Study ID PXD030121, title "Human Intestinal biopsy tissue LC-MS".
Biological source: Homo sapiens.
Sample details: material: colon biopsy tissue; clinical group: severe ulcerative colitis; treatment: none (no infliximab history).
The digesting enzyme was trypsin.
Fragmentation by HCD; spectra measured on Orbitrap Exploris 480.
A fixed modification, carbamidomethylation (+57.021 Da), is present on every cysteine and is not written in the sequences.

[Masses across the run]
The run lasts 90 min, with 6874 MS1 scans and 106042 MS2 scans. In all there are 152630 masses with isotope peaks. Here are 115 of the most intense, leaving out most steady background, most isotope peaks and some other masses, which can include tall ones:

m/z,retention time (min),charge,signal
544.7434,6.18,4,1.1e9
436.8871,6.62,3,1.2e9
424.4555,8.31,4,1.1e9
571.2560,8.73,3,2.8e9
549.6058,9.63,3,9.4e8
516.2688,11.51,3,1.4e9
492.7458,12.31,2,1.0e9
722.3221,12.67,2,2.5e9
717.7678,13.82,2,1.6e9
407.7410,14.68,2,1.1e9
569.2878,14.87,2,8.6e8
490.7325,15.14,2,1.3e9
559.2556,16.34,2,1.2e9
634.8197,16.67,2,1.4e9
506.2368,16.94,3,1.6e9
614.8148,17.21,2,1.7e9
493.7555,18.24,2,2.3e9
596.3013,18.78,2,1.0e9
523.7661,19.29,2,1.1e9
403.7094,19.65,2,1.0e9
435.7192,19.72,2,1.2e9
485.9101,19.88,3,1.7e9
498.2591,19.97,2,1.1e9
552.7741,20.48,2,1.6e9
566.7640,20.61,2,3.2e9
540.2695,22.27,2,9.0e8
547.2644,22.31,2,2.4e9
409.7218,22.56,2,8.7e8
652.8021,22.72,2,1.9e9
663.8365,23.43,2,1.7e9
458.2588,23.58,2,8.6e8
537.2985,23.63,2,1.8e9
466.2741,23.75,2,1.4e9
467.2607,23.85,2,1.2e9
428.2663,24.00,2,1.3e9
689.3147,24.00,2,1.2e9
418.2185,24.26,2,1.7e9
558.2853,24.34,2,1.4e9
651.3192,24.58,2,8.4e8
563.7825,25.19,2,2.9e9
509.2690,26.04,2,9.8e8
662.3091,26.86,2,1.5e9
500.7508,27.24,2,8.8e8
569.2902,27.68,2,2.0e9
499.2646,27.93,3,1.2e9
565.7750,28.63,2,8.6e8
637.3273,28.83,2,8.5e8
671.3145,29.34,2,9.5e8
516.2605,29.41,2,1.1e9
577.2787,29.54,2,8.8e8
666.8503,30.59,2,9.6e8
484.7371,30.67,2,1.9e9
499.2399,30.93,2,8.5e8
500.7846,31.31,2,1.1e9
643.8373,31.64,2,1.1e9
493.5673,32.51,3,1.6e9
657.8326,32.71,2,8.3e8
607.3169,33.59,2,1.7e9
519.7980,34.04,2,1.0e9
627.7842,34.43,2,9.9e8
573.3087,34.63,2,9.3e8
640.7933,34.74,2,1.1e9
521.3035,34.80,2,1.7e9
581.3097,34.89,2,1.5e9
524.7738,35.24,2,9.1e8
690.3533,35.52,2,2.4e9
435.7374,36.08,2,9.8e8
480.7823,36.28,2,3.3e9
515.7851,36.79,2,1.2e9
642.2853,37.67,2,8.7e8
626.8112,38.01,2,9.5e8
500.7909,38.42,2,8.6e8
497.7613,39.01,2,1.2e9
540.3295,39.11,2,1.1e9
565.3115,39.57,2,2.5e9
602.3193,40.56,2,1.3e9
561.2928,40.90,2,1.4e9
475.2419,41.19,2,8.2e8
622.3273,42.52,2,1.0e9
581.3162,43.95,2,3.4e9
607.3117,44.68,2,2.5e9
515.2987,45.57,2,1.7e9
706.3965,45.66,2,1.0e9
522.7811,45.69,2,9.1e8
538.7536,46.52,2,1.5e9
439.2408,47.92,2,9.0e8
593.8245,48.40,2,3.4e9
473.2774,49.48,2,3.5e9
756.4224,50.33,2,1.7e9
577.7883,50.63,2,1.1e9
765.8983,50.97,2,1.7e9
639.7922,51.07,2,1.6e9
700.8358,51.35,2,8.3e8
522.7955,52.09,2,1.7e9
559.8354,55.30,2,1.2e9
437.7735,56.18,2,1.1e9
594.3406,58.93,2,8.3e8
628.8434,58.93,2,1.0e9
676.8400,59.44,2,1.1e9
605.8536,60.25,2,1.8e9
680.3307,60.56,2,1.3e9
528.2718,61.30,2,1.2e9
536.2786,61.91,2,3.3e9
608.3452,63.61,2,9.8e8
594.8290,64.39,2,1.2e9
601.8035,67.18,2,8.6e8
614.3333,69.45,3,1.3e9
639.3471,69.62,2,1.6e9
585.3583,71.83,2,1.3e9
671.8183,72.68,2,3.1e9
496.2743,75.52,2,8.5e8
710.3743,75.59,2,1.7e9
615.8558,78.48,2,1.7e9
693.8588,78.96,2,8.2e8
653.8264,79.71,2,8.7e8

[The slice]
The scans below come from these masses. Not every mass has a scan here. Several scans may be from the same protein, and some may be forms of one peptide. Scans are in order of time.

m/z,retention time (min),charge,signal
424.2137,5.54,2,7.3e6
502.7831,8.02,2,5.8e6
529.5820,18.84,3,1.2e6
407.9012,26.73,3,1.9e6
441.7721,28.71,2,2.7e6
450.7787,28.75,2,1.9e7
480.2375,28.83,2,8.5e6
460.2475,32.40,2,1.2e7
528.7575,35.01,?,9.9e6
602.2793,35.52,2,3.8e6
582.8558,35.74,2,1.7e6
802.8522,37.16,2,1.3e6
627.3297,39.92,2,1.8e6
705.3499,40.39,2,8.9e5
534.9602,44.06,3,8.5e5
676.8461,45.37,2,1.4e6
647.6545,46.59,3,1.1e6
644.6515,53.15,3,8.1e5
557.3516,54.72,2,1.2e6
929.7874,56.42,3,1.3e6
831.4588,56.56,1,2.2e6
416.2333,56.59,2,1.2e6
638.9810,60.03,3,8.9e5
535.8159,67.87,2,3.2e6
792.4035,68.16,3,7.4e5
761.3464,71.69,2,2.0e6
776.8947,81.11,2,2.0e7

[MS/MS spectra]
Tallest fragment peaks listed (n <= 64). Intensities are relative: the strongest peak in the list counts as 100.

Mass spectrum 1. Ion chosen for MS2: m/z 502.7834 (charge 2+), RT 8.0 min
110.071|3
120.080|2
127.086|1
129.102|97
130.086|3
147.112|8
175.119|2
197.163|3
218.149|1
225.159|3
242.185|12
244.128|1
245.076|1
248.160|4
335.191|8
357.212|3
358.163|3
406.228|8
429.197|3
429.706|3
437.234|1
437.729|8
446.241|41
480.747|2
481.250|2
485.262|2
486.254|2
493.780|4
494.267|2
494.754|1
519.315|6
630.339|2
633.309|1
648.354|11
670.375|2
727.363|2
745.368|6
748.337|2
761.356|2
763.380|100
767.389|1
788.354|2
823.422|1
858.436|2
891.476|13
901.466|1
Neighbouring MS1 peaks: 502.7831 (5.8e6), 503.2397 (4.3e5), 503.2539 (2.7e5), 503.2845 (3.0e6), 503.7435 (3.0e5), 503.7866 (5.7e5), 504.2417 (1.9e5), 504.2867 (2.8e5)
Interpreted peaks: y1 147.112; y2 248.160; y3 335.191; y4 406.228; y5 519.315; y6 648.354; y7 763.380; y8 891.476; y8++ 446.241; b2 242.185; b3 357.212; b4 486.254; b6 670.375; y1-H2O 129.102; y1-NH3 130.086; y6-H2O 630.339; y7-H2O 745.368; y8-H2O++ 437.234; y8-NH3++ 437.729; b2-NH3 225.159; parent-H2O++ 493.780; parent-NH3++ 494.267; int(KD) 244.128; int(DE) 245.076; int(DELA) 429.197
Top candidate: LKDELASTK
Match confidence: 99%
From: B-cell receptor-associated protein 31 (BCAP31, P51572)

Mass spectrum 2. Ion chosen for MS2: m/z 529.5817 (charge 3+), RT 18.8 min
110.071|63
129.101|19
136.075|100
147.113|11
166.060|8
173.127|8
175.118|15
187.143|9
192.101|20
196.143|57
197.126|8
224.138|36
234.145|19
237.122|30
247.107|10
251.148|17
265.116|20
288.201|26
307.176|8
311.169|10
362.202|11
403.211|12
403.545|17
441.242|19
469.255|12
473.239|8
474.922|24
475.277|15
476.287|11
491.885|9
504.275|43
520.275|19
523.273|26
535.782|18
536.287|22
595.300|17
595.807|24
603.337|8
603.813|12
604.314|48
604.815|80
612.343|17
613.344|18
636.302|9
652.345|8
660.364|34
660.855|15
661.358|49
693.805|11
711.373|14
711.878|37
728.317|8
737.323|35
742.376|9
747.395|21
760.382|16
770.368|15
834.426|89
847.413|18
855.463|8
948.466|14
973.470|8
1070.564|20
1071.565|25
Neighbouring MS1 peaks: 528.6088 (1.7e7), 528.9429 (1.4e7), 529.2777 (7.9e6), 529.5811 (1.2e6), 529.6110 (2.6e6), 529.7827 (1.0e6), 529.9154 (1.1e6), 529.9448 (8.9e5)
Interpreted peaks: y1 175.118; y3 469.255; y6 760.382; y7 847.413; y8 948.466; y11++ 636.302; y12++ 693.805; y13++ 737.323; y13+++ 491.885; y13-H2O++ 728.317; a2 173.127; immonium H 110.071
Top candidate: LSDGEHTSPGHFFR
Match confidence: 90%
From: Chondroitin sulfate proteoglycan 4 (CSPG4, Q6UVK1)

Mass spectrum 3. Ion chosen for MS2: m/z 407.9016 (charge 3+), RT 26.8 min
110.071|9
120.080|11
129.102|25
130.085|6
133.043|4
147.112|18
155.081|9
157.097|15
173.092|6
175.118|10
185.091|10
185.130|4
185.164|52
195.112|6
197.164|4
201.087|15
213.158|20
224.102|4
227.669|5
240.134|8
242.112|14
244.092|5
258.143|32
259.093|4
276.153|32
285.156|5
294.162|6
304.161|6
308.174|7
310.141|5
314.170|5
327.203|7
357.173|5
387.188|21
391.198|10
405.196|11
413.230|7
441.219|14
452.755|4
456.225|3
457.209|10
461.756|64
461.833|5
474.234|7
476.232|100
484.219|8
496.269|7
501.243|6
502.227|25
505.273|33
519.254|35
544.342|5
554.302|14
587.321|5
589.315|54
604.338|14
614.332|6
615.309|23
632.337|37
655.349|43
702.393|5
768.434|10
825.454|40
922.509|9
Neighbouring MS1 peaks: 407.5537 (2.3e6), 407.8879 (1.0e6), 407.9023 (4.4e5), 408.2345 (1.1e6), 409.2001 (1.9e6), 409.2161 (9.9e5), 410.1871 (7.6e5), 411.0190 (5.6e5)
Interpreted peaks: y1 175.118; y2 304.161; y3 441.219; y4 554.302; y5 655.349; y6 768.434; y7 825.454; y7++ 413.230; y8 922.509; y8++ 461.756; y8+++ 308.174; y9++ 505.273; b2 213.158; y8-H2O++ 452.755; y9-H2O++ 496.269; a2 185.164; int(SPG-H2O) 224.102; int(SPG) 242.112; immonium H 110.071
Top candidate: IVSPGLTIHER
Match confidence: 99%
From: Synaptotagmin-like protein 2 (SYTL2, Q9HCH5)

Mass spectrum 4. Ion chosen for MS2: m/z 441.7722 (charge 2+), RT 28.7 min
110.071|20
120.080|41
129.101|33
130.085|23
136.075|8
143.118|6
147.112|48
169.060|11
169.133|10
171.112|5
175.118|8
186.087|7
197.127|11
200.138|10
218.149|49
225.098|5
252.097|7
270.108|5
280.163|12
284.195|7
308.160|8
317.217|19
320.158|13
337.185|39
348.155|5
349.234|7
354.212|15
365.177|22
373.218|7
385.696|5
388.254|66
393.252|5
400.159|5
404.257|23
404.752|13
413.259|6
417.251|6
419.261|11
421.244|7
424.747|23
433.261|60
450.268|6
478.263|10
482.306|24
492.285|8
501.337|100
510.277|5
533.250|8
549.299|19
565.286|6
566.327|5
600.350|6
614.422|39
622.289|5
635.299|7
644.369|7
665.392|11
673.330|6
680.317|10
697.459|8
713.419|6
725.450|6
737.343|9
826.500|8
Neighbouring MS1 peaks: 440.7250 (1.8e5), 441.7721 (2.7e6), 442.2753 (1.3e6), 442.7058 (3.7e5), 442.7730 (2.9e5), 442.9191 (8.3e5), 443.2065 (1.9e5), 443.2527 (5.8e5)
Interpreted peaks: y1 147.112; y2 218.149; y3 317.217; y4 388.254; y5 501.337; y6 614.422; y7 697.459; y7++ 349.234; y8++ 413.259; b2 186.087; b6 566.327; b7 665.392; y1-H2O 129.101; y1-NH3 130.085; y2-H2O 200.138; y8-H2O++ 404.257; y8-NH3++ 404.752; b2-NH3 169.060; b3-NH3 252.097; b4-NH3 365.177; b5-NH3 478.263; b6-NH3 549.299; parent-NH3++ 433.261; int(AV-CO) 143.118; int(T[-18.0106]L-CO) 169.133; int(AV) 171.112; int(T[-18.0106]L) 197.127; int(LAV) 284.195
Top candidate: GQT[-18.0106]LLAVAK
Match confidence: 90%
From: Leucine-rich alpha-2-glycoprotein (LRG1, P02750)

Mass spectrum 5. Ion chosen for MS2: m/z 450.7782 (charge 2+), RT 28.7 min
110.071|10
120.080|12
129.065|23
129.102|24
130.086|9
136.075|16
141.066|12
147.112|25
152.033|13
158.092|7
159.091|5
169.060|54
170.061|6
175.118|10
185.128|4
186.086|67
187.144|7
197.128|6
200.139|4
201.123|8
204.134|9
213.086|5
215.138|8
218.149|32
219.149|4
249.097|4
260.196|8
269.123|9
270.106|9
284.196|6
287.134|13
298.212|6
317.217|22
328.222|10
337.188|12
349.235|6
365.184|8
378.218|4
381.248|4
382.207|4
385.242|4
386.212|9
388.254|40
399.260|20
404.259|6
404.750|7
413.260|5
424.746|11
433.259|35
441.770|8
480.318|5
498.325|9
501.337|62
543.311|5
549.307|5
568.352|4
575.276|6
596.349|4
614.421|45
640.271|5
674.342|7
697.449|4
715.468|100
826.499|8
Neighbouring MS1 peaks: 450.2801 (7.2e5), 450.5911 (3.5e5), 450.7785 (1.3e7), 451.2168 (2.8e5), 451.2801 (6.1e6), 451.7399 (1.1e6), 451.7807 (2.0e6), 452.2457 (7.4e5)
Compared with scan 4, this peptide measures about 18.01 Da heavier. Shared peaks include scan 4's b2, y1, y2, y3, y4, y5 and y6. Moved by the same mass: scan 4's y7 to 715.468.
Interpreted peaks: y1 147.112; y2 218.149; y3 317.217; y4 388.254; y5 501.337; y6 614.421; y7 715.468; b2 186.086; b3 287.134; y1-H2O 129.102; y1-NH3 130.086; y2-H2O 200.139; y2-NH3 201.123; y7-H2O++ 349.235; y8-NH3 826.499; y8-H2O++ 413.260; b2-NH3 169.060; b3-H2O 269.123; b3-NH3 270.106; b4-H2O 382.207; a2 158.092; parent-H2O++ 441.770; int(LA) 185.128; int(TL-CO) 187.144; int(TL-H2O) 197.128; int(TL) 215.138; int(LAV) 284.196; int(LLA) 298.212; int(TLL) 328.222; int(TLLA) 399.260
Top candidate: GQTLLAVAK
Match confidence: 99%
From: Leucine-rich alpha-2-glycoprotein (LRG1, P02750)

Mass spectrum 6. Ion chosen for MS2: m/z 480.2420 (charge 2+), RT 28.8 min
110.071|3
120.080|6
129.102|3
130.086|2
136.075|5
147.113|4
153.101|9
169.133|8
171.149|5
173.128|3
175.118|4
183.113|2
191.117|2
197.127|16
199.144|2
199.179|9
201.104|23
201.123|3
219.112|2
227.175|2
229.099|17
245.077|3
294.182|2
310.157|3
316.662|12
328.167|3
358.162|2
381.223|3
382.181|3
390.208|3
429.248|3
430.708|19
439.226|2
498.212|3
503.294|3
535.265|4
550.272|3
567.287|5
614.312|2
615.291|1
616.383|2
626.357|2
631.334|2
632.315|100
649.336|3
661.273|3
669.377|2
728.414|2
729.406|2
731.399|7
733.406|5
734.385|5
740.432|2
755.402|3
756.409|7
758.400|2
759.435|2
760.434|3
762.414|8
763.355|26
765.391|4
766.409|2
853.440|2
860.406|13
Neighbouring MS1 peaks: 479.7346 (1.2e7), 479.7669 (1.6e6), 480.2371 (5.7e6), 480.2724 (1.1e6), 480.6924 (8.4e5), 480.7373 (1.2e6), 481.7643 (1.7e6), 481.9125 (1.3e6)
Interpreted peaks: y1 175.118; y4 535.265; y5 632.315; y5++ 316.662; y6 763.355; y6++ 382.181; y7 860.406; y7++ 430.708; b2 197.127; b3 328.167; y5-NH3 615.291; b3-H2O 310.157; a2 169.133; int(PM-CO) 201.104; int(PM) 229.099
Top candidate: VPMPSCLR
Match confidence: 99%
From: Chondroitin sulfate proteoglycan 4 (CSPG4, Q6UVK1)

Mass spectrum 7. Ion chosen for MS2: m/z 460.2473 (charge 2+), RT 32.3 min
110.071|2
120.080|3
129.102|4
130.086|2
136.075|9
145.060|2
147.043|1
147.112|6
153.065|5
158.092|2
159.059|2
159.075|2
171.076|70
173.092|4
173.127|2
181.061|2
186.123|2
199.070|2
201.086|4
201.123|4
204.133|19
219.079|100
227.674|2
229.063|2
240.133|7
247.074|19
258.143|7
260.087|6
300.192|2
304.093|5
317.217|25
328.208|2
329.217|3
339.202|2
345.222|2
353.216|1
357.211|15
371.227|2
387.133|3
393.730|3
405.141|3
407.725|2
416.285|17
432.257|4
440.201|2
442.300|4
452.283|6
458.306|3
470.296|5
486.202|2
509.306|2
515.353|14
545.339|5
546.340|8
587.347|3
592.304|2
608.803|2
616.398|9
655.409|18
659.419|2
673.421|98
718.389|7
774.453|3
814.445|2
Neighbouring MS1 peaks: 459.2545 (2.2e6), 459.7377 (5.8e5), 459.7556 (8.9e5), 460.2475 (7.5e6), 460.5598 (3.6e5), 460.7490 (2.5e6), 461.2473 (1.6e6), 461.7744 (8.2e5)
Interpreted peaks: y1 147.112; y2 204.133; y3 317.217; y4 416.285; y5 515.353; y6 616.398; y7 673.421; b2 247.074; b3 304.093; b4 405.141; y1-H2O 129.102; y1-NH3 130.086; y2-H2O 186.123; y3-NH3 300.192; y7-H2O 655.409; y7-H2O++ 328.208; y8-H2O++ 393.730; b2-H2O 229.063; b4-H2O 387.133; b5-H2O 486.202; a2 219.079; int(GT) 159.075; int(TV-CO) 173.127; int(TV) 201.123; int(GTV-H2O) 240.133; int(GTV) 258.143; int(GTVV) 357.211
Top candidate: DMGTVVLGK
Match confidence: 99%
From: Eukaryotic peptide chain release factor GTP-binding subunit ERF3A (GSPT1, P15170) (or a close relative)

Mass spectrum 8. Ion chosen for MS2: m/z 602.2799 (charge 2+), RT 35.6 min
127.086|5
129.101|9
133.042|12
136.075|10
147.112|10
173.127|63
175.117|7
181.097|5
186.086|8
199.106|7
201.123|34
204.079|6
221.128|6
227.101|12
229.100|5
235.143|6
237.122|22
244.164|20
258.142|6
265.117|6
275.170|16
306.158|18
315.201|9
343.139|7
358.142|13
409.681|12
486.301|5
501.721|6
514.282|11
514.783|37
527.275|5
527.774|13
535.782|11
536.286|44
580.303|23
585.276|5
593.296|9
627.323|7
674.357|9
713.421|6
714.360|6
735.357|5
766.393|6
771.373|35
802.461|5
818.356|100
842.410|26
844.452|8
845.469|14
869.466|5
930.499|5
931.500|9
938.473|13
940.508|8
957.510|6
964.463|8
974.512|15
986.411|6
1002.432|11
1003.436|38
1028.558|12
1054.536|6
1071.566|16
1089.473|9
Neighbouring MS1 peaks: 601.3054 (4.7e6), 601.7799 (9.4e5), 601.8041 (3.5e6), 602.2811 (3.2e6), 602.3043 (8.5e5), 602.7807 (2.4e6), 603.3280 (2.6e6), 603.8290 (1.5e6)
Interpreted peaks: y1 175.117; y2 306.158; y6 818.356; y6++ 409.681; y8 1003.436; b2 201.123; b3 258.142; y8-NH3 986.411; a2 173.127
Top candidate: SLGQPNWDMR
Match confidence: 98%
From: Leucine-rich alpha-2-glycoprotein (LRG1, P02750)

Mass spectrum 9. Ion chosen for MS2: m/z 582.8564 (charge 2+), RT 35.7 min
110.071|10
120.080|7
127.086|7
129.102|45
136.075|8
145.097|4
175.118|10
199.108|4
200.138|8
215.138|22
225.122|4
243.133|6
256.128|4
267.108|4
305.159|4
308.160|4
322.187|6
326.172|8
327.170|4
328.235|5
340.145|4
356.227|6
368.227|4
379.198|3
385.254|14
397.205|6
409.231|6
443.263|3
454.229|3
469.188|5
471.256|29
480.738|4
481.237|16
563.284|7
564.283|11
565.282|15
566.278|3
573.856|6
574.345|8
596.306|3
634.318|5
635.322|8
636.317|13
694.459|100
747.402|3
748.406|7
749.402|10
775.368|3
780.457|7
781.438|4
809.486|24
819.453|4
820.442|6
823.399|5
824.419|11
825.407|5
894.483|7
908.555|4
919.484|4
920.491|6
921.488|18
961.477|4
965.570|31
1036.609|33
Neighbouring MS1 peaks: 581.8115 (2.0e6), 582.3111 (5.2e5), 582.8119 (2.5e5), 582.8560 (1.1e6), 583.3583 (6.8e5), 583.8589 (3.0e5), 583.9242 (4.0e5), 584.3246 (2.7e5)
Interpreted peaks: y1 175.118; y3 385.254; y6 694.459; y7 809.486; y8 908.555; y9 965.570; y10 1036.609; b2 200.138; b4 356.227; b5 471.256; b8 780.457; y3-NH3 368.227; b5-NH3 454.229; a4 328.235; parent-NH3++ 574.345; int(DPL) 326.172
Top candidate: KAGVDPLVPLR
Match confidence: 99%
From: N-acetyl-D-glucosamine kinase (NAGK, Q9UJ70)
Probably co-isolated: EITALAPSTMK (2+), giving b2 243.133; y3 379.198; y5 563.284; y6 634.318; y7 747.402; y9 919.484

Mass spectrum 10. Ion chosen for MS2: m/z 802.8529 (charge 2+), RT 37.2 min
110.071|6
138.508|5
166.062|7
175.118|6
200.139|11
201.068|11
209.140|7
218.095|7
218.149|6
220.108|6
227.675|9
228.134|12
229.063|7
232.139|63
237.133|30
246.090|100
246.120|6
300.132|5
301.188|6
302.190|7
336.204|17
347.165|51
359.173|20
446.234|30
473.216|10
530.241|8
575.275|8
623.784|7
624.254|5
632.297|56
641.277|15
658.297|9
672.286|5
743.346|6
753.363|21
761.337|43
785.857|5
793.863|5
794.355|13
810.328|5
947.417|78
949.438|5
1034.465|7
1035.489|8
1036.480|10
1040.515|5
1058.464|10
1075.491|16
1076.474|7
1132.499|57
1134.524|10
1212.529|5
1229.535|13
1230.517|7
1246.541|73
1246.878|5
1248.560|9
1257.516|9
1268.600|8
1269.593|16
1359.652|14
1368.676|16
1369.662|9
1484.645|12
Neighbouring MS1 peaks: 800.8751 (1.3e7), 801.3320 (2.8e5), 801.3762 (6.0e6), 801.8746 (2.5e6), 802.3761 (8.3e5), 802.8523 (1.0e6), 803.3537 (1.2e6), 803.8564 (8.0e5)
Interpreted peaks: y1 175.118; y2 232.139; y3 347.165; y4 446.234; y5 575.275; y6 632.297; y7 761.337; y8 947.417; y10 1132.499; y11 1246.541; b2 246.090; b3 359.173; b4 473.216; b5 530.241; b6 658.297; b2-NH3 229.063; a2 218.095; int(NI-CO) 200.139; int(NI) 228.134; int(NGQ) 300.132
Top candidate: MNINGQWEGEVN[+0.9840]GR
Match confidence: 99%
From: Crk-like protein (CRKL, P46109)

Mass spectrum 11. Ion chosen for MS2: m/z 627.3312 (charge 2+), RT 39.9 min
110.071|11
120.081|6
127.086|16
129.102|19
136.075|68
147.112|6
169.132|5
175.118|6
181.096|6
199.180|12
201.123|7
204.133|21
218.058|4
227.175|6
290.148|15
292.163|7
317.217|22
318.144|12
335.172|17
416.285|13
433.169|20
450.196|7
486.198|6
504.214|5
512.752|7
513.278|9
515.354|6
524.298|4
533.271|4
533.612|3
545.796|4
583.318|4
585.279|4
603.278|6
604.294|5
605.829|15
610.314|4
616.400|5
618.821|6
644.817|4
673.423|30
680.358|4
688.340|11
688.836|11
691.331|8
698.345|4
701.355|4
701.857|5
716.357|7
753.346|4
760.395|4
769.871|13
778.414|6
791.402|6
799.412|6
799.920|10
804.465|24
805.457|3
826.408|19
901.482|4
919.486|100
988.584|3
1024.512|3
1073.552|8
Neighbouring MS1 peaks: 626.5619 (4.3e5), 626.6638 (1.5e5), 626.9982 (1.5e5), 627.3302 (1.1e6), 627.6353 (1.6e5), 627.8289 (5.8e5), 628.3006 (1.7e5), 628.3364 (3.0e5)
Compared with scan 7, this peptide measures about 334.17 Da heavier. Recurring here: scan 7's y1, y2, y3, y4, y5, y6 and y7.
Interpreted peaks: y1 147.112; y2 204.133; y3 317.217; y4 416.285; y5 515.354; y6 616.400; y7 673.423; y8 804.465; y9 919.486; y10++ 545.796; b2 335.172; b3 450.196; y1-H2O 129.102; y9-H2O 901.482; y10-NH3 1073.552; b2-NH3 318.144; b3-NH3 433.169; parent-NH3++ 618.821; int(TV) 201.123; immonium Y 136.075
Top candidate: YK[+43.0058]DMGTVVLGK
Match confidence: 90%
From: Eukaryotic peptide chain release factor GTP-binding subunit ERF3A (GSPT1, P15170) (or a close relative)

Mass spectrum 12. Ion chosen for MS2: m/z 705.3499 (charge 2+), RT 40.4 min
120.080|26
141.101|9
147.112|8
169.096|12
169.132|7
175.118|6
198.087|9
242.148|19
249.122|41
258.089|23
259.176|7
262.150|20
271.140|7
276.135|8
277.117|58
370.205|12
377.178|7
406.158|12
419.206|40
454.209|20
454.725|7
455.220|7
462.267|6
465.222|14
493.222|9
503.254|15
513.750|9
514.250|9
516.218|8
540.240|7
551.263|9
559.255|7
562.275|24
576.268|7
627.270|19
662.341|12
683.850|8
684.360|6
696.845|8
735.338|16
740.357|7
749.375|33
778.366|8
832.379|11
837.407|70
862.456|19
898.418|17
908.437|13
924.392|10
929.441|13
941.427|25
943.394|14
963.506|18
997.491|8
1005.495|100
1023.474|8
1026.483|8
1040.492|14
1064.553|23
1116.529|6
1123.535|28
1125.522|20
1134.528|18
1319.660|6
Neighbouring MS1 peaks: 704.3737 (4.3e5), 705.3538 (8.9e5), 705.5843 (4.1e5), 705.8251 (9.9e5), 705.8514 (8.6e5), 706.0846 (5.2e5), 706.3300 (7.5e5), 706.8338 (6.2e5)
Interpreted peaks: y1 147.112; y3 493.222; y5 778.366; y6 941.427; y7 1040.492; b3 242.148; b4 370.205; y6-NH3 924.392; y7-NH3 1023.474; y8-NH3++ 576.268; parent-NH3++ 696.845
Top candidate: AGLQVYNK[+43.0058]CWK
Match confidence: 40%
From: CD59 glycoprotein (CD59, P13987), if the peptide is right

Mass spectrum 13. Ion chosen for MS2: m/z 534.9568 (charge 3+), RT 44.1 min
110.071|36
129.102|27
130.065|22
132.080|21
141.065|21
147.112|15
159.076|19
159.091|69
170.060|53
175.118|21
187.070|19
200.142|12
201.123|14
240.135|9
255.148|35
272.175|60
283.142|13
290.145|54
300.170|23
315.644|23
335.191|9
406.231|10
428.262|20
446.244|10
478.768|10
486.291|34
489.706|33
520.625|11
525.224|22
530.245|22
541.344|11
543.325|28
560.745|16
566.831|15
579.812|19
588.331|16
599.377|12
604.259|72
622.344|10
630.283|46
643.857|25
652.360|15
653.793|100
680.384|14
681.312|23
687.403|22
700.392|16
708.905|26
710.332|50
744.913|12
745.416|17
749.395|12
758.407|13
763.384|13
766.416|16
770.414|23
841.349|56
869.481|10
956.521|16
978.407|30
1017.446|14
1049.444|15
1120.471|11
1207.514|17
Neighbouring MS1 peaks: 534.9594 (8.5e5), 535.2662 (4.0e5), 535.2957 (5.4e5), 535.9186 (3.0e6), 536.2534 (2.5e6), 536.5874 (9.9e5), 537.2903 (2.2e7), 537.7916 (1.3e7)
Interpreted peaks: y1 147.112; y3 335.191; y4 406.231; y7 763.384; y8++ 446.244; y10++ 588.331; y11++ 652.360; y12++ 708.905; y13++ 766.416; b2 187.070; y1-H2O 129.102; y10-NH3++ 579.812; y11-NH3++ 643.857; y12-NH3++ 700.392; a2 159.076
Top candidate: ADLQK[+43.0058]LKDELASTK
Match confidence: 35%
From: B-cell receptor-associated protein 31 (BCAP31, P51572), if the peptide is right

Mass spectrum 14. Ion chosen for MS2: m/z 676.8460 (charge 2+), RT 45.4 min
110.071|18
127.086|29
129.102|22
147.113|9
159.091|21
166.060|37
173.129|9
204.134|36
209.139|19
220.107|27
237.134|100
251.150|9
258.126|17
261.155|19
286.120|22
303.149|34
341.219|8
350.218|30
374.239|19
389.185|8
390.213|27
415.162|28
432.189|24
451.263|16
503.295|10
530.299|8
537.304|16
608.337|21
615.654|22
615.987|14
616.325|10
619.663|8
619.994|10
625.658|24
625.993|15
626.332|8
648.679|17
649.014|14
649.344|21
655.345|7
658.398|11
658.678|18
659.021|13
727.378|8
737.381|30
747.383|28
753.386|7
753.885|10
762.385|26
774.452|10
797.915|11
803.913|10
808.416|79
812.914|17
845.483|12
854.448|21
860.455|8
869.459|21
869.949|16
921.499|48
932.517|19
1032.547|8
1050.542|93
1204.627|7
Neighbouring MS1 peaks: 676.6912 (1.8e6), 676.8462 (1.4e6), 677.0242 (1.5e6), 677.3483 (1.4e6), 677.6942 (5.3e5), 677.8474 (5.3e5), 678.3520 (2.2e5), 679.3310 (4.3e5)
Interpreted peaks: y1 147.113; y2 204.134; y3 261.155; y4 374.239; y5 537.304; y6 608.337; y7 737.381; y8 808.416; y9 921.499; y10 1050.542; b2 303.149; b3 432.189; y1-H2O 129.102; y11-NH3 1204.627; b2-NH3 286.120; b3-NH3 415.162
Top candidate: MK[+43.0058]EIAEAYLGGK
Match confidence: 90%
From: Heat shock-related 70 kDa protein 2 (HSPA2, P54652)

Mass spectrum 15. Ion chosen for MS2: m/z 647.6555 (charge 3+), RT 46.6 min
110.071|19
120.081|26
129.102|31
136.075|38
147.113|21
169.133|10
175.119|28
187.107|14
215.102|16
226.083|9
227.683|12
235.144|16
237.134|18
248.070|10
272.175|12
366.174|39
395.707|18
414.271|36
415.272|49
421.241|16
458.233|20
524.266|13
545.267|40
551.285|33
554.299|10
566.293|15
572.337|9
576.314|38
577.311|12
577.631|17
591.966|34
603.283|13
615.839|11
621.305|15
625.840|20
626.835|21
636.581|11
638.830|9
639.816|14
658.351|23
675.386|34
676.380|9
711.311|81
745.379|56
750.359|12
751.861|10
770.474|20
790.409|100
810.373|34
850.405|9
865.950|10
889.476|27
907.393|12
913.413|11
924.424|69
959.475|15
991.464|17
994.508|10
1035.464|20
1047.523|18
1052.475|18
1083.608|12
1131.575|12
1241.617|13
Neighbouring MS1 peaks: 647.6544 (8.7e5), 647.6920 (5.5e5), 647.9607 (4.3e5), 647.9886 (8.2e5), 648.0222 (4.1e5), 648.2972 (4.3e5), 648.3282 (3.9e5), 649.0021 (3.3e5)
Interpreted peaks: y1 147.113; y4 551.285; y5 711.311; y6 810.373; y7 924.424; y8 1052.475; b2 237.134; b3 366.174; b5 576.314; b6 675.386; b7 790.409; b7++ 395.707; b8 889.476; b10 1131.575; b10++ 566.293; y1-H2O 129.102; y7-NH3 907.393; y8-NH3 1035.464; int(VD-CO) 187.107; int(VD) 215.102; immonium H 110.071; immonium F 120.081
Top candidate: VHEPLVDVQNVCFQEK
Match confidence: 99%
From: Ribonuclease pancreatic (RNASE1, P07998)

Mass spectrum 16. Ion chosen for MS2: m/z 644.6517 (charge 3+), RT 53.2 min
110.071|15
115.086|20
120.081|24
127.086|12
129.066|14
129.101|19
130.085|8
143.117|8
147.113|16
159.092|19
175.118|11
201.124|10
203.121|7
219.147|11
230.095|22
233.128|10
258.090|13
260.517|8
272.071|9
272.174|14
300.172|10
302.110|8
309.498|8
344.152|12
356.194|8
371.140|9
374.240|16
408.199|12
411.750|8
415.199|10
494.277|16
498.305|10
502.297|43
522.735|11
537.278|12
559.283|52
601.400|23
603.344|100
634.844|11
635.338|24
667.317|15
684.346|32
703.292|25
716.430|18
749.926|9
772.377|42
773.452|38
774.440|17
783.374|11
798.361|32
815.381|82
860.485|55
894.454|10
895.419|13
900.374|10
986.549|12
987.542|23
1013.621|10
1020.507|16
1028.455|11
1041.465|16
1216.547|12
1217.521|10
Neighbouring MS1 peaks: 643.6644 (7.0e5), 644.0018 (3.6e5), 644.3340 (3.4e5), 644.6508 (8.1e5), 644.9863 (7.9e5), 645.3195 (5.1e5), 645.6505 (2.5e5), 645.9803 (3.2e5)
Interpreted peaks: y1 147.113; y3 374.240; y5 502.297; y6 603.344; y7 716.430; y8 773.452; y9 860.485; y10 1020.507; y11++ 559.283; b4 537.278; b5 684.346; b6 815.381; b6++ 408.199; y1-H2O 129.101; y1-NH3 130.085; b5-NH3 667.317; b6-NH3 798.361; b7-NH3 895.419; int(GA) 129.066; int(PC-CO) 230.095; int(PC) 258.090; int(GANI) 356.194; immonium H 110.071; immonium F 120.081
Top candidate: K[+43.0058]DIHFMPCSGLTGANIK
Match confidence: 85%
From: Eukaryotic peptide chain release factor GTP-binding subunit ERF3A (GSPT1, P15170) (or a close relative)

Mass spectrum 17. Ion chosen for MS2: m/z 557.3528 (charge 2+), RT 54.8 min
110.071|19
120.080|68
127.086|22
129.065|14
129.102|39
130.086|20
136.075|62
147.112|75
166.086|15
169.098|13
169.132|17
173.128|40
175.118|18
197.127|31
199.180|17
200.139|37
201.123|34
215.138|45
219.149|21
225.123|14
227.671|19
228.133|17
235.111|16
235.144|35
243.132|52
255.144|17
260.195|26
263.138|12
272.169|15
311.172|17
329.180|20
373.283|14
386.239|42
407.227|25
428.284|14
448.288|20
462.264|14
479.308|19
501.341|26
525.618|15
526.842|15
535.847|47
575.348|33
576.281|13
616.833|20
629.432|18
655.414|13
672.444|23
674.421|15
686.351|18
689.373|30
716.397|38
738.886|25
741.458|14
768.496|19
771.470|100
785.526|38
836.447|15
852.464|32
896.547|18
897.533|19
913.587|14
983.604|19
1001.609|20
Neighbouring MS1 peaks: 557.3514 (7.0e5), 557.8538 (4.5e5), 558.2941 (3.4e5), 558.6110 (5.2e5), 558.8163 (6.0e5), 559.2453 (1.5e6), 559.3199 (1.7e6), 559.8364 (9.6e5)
Interpreted peaks: y1 147.112; y2 260.195; y3 373.283; y4 501.341; y5 672.444; y6 785.526; y7 913.587; b2 201.123; b3 329.180; y1-H2O 129.102; y1-NH3 130.086; y5-NH3 655.414; y6-NH3 768.496; y7-NH3 896.547; y8-NH3 983.604; b3-H2O 311.172; a2 173.128
Top candidate: LSQLK[+43.0058]QLLK
Match confidence: 90%
From: Coiled-coil domain-containing protein 124 (CCDC124, Q96CT7)

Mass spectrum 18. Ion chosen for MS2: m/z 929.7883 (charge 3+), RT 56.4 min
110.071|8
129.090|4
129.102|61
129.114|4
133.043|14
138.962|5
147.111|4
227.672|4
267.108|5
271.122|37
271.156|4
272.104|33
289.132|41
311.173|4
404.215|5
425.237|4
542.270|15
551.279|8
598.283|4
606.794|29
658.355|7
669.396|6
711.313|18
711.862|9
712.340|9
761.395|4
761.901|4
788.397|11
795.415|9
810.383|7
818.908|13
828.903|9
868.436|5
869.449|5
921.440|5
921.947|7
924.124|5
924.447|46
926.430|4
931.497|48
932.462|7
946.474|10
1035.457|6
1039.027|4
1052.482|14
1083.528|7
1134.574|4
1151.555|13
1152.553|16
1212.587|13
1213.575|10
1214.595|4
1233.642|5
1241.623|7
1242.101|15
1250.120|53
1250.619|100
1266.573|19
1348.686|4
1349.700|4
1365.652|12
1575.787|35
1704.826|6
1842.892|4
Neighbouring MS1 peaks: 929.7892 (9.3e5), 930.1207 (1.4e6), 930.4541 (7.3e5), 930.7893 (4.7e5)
Against scan 15, this peptide measures about 846.40 Da heavier. Shared peaks include scan 15's y1, y4, y5, y6 and y8. Shifted by that mass, divided by the ion's charge: that scan's b2 to 1083.528 (b9 here), b3 to 1212.587 (b10 here), b7++ to 818.908 (b14++ here).
Interpreted peaks: y1 147.111; y3 404.215; y4 551.279; y5 711.313; y6 810.383; y8 1052.482; y9 1151.555; y10 1266.573; y11 1365.652; y13 1575.787; y13++ 788.397; y14 1704.826; y15++ 921.440; y21++ 1250.120; b2 289.132; b8 946.474; b9 1083.528; b9++ 542.270; b10 1212.587; b10++ 606.794; b12++ 711.862; b13++ 761.395; b14++ 818.908; b15++ 868.436; b16++ 932.462; b18++ 1039.027; y1-H2O 129.102; y8-NH3 1035.457; y21-NH3++ 1241.623; b2-H2O 271.122; b2-NH3 272.104; b10-NH3++ 598.283; a1 133.043; parent-NH3+++ 924.124; int(HE) 267.108; int(PVN) 311.173; int(PLVD) 425.237; int(PVNTFV) 658.355; immonium H 110.071; b13++ isotope 761.901; y15++ isotope 921.947; y9 isotope 1152.553; y21++ isotope 1250.619
Top candidate: CKPVNTFVHEPLVDVQNVCFQEK
Match confidence: 99%
From: Ribonuclease pancreatic (RNASE1, P07998)

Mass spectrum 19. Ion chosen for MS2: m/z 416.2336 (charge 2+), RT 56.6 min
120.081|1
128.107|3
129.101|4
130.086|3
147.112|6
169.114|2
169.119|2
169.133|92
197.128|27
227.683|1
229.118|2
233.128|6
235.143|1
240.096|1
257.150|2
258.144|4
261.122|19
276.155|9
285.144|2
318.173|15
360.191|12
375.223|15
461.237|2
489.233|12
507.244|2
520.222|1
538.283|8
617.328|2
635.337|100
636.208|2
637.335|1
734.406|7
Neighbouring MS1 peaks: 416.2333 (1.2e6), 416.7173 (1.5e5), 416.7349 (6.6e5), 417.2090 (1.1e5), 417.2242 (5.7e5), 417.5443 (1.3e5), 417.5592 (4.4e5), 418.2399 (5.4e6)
Interpreted peaks: y1 147.112; y2 276.155; y3 375.223; y4 538.283; y5 635.337; y5++ 318.173; y6 734.406; b2 197.128; y1-H2O 129.101; y1-NH3 130.086; y2-H2O 258.144; y5-H2O 617.328; a2 169.133; int(VE) 229.118; int(PY-CO) 233.128; int(PY) 261.122; int(VPY) 360.191; int(PYVE) 489.233
Top candidate: PVPYVEK
Match confidence: 99%
From: Crk-like protein (CRKL, P46109) (or a close relative)

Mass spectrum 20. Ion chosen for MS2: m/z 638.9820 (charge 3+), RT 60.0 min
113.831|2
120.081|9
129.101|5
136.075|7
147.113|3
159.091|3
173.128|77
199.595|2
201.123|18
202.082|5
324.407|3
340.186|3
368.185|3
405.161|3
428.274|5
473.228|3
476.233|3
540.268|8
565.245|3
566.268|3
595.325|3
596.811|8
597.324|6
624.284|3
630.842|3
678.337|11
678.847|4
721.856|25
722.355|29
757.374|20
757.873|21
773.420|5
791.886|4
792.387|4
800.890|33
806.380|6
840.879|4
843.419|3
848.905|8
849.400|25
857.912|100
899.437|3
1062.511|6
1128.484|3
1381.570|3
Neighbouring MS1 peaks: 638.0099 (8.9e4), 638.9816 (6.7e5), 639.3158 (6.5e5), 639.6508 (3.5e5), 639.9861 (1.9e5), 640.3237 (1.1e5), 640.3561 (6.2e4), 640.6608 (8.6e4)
Interpreted peaks: y3 428.274; y8++ 540.268; y9++ 596.811; y10++ 678.337; y11++ 721.856; y12++ 757.374; y13++ 800.890; y14++ 857.912; b2 201.123; b5 473.228; y7-NH3 899.437; y8-NH3 1062.511; y13-H2O++ 791.886; y13-NH3++ 792.387; y14-H2O++ 848.905; y14-NH3++ 849.400; a2 173.128; int(NS) 202.082; immonium Y 136.075; y11++ isotope 722.355; y12++ isotope 757.873
Top candidate: SLNSASYLYEVMERPR
Match confidence: 99%
From: Chondroitin sulfate proteoglycan 4 (CSPG4, Q6UVK1)

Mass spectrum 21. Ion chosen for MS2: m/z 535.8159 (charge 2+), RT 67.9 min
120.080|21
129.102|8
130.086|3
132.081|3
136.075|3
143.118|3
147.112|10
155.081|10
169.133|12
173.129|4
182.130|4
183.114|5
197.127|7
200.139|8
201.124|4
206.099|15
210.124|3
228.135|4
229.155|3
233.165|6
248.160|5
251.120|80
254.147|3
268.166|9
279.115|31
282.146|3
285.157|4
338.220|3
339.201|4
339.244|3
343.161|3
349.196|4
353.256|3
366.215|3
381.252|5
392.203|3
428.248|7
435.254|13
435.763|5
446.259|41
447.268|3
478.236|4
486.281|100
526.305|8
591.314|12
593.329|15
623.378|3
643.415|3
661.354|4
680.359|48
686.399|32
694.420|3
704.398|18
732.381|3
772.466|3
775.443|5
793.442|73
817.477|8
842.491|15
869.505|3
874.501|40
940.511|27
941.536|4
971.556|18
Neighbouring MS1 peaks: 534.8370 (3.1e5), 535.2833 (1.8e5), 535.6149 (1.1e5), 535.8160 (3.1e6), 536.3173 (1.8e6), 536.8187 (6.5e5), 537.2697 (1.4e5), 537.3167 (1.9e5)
Interpreted peaks: y1 147.112; y4 478.236; y5 591.314; y6 704.398; y7 817.477; y8 874.501; y9 971.556; y9++ 486.281; b2 197.127; b3 254.147; y1-H2O 129.102; y1-NH3 130.086; a2 169.133; int(PGL) 268.166
Top candidate: VPGLLLEAMK
Match confidence: 99%
From: Rab-interacting lysosomal protein (RILP, Q96NA2)
Probably co-isolated: MFLSFPTTK (2+), giving y2 248.160; b2 279.115; y4 446.259; y5 593.329; y6 680.359; y7 793.442; y8 940.511

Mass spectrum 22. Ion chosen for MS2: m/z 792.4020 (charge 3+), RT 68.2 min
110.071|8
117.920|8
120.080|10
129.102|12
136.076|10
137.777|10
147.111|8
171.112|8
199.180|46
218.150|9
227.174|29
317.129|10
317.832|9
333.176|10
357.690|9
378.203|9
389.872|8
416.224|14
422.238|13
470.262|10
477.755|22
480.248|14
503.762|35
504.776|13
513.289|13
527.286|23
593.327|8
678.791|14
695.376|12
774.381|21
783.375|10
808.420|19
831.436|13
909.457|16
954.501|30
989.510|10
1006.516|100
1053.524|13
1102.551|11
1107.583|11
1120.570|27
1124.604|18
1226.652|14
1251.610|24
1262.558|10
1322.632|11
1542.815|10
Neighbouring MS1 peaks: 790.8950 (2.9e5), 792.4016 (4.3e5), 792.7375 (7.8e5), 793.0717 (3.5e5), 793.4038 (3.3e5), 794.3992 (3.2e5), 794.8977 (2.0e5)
Interpreted peaks: y1 147.111; y2 218.150; y3 333.176; y4 480.248; y5 593.327; y7 808.420; y8 909.457; y9 1006.516; y9++ 503.762; y10 1120.570; y11 1251.610; y12 1322.632; b2 227.174; b5 470.262; b9 954.501; b9++ 477.755; b10++ 527.286; b11 1124.604; y1-H2O 129.102; y9-NH3 989.510; y10-H2O 1102.551; b7-NH3 695.376; b11-NH3 1107.583; a2 199.180; int(IG) 171.112; int(AMN) 317.129; immonium F 120.080
Top candidate: LIGDAAK[+43.0058]NQVAMNPTNTIFDAK
Match confidence: 85%
From: Heat shock-related 70 kDa protein 2 (HSPA2, P54652)

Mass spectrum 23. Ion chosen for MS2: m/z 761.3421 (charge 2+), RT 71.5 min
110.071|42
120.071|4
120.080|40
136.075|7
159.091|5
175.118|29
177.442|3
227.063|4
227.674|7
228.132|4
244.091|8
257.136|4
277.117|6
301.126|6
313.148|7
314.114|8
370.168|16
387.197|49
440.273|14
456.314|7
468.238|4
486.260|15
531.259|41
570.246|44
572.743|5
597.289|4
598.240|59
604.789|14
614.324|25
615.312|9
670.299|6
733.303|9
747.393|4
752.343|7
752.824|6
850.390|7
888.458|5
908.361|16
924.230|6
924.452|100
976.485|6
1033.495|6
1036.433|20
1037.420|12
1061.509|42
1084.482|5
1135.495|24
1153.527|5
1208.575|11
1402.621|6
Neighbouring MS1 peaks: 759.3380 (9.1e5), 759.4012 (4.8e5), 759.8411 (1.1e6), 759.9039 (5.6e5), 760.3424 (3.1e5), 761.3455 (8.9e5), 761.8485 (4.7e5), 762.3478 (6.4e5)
Interpreted peaks: y1 175.118; y3 387.197; y4 486.260; y5 614.324; y7 924.452; y8 1061.509; y8++ 531.259; y9 1208.575; y9++ 604.789; b3 314.114; b5 598.240; b7 908.361; b8 1036.433; b9 1135.495; y3-NH3 370.168; y5-NH3 597.289; a5 570.246; parent-H2O++ 752.343; parent-NH3++ 752.824; int(QV) 228.132; int(HY) 301.126; immonium H 110.071; immonium F 120.080; immonium Y 136.075
Top candidate: [-17.0265]-QAMFHYFQVPDR
Match confidence: 90%
From: N-acetyl-D-glucosamine kinase (NAGK, Q9UJ70)

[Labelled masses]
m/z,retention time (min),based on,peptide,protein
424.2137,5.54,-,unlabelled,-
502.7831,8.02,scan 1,LKDELASTK,BCAP31
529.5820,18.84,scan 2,LSDGEHTSPGHFFR,CSPG4
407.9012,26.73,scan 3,IVSPGLTIHER,SYTL2
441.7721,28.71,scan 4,GQT[-18.0106]LLAVAK,LRG1
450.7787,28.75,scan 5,GQTLLAVAK,LRG1
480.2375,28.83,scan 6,VPMPSCLR,CSPG4
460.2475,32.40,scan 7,DMGTVVLGK,GSPT1 (or a close relative)
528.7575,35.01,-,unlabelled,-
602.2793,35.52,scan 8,SLGQPNWDMR,LRG1
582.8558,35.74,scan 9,KAGVDPLVPLR,NAGK
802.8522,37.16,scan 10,MNINGQWEGEVN[+0.9840]GR,CRKL
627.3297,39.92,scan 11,YK[+43.0058]DMGTVVLGK,GSPT1 (or a close relative)
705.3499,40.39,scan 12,AGLQVYNK[+43.0058]CWK (only a guess),"CD59, if the peptide is right"
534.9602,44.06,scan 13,ADLQK[+43.0058]LKDELASTK (only a guess),"BCAP31, if the peptide is right"
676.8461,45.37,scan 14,MK[+43.0058]EIAEAYLGGK,HSPA2
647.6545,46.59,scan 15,VHEPLVDVQNVCFQEK,RNASE1
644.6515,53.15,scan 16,K[+43.0058]DIHFMPCSGLTGANIK,GSPT1 (or a close relative)
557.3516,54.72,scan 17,LSQLK[+43.0058]QLLK,CCDC124
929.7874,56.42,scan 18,CKPVNTFVHEPLVDVQNVCFQEK,RNASE1
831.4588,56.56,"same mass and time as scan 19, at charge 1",PVPYVEK,CRKL (or a close relative)
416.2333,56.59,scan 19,PVPYVEK,CRKL (or a close relative)
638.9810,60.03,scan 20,SLNSASYLYEVMERPR,CSPG4
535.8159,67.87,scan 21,VPGLLLEAMK,RILP
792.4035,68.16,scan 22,LIGDAAK[+43.0058]NQVAMNPTNTIFDAK,HSPA2
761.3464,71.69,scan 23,[-17.0265]-QAMFHYFQVPDR,NAGK
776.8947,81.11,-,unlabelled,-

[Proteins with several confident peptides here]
- Scans 2, 6 and 20: 3 peptides of Chondroitin sulfate proteoglycan 4 (CSPG4, Q6UVK1). These scans cover residues 528-535, 926-941 and 1560-1573 of its 2322 residues.
- Scans 4, 5 and 8: 2 peptides of Leucine-rich alpha-2-glycoprotein (LRG1, P02750). These scans cover residues 282-291 and 337-345 of its 347 residues.
- Scans 7, 11 and 16: 3 peptides of Eukaryotic peptide chain release factor GTP-binding subunit ERF3A (GSPT1, P15170). These scans cover residues 254-270 and 310-320 of its 499 residues. Each could also come from a close relative.
- Scans 9 and 23: 2 peptides of N-acetyl-D-glucosamine kinase (NAGK, Q9UJ70). These scans cover residues 59-69 and 186-197 of its 344 residues.
- Scans 10 and 19: 2 peptides of Crk-like protein (CRKL, P46109). These scans cover residues 174-180 and 269-282 of its 303 residues. 1 of the peptides could also come from a close relative.
- Scans 14 and 22: 2 peptides of Heat shock-related 70 kDa protein 2 (HSPA2, P54652). These scans cover residues 51-72 and 128-139 of its 639 residues.
- Scans 15 and 18: 2 peptides of Ribonuclease pancreatic (RNASE1, P07998). These scans cover residues 68-90 of its 156 residues.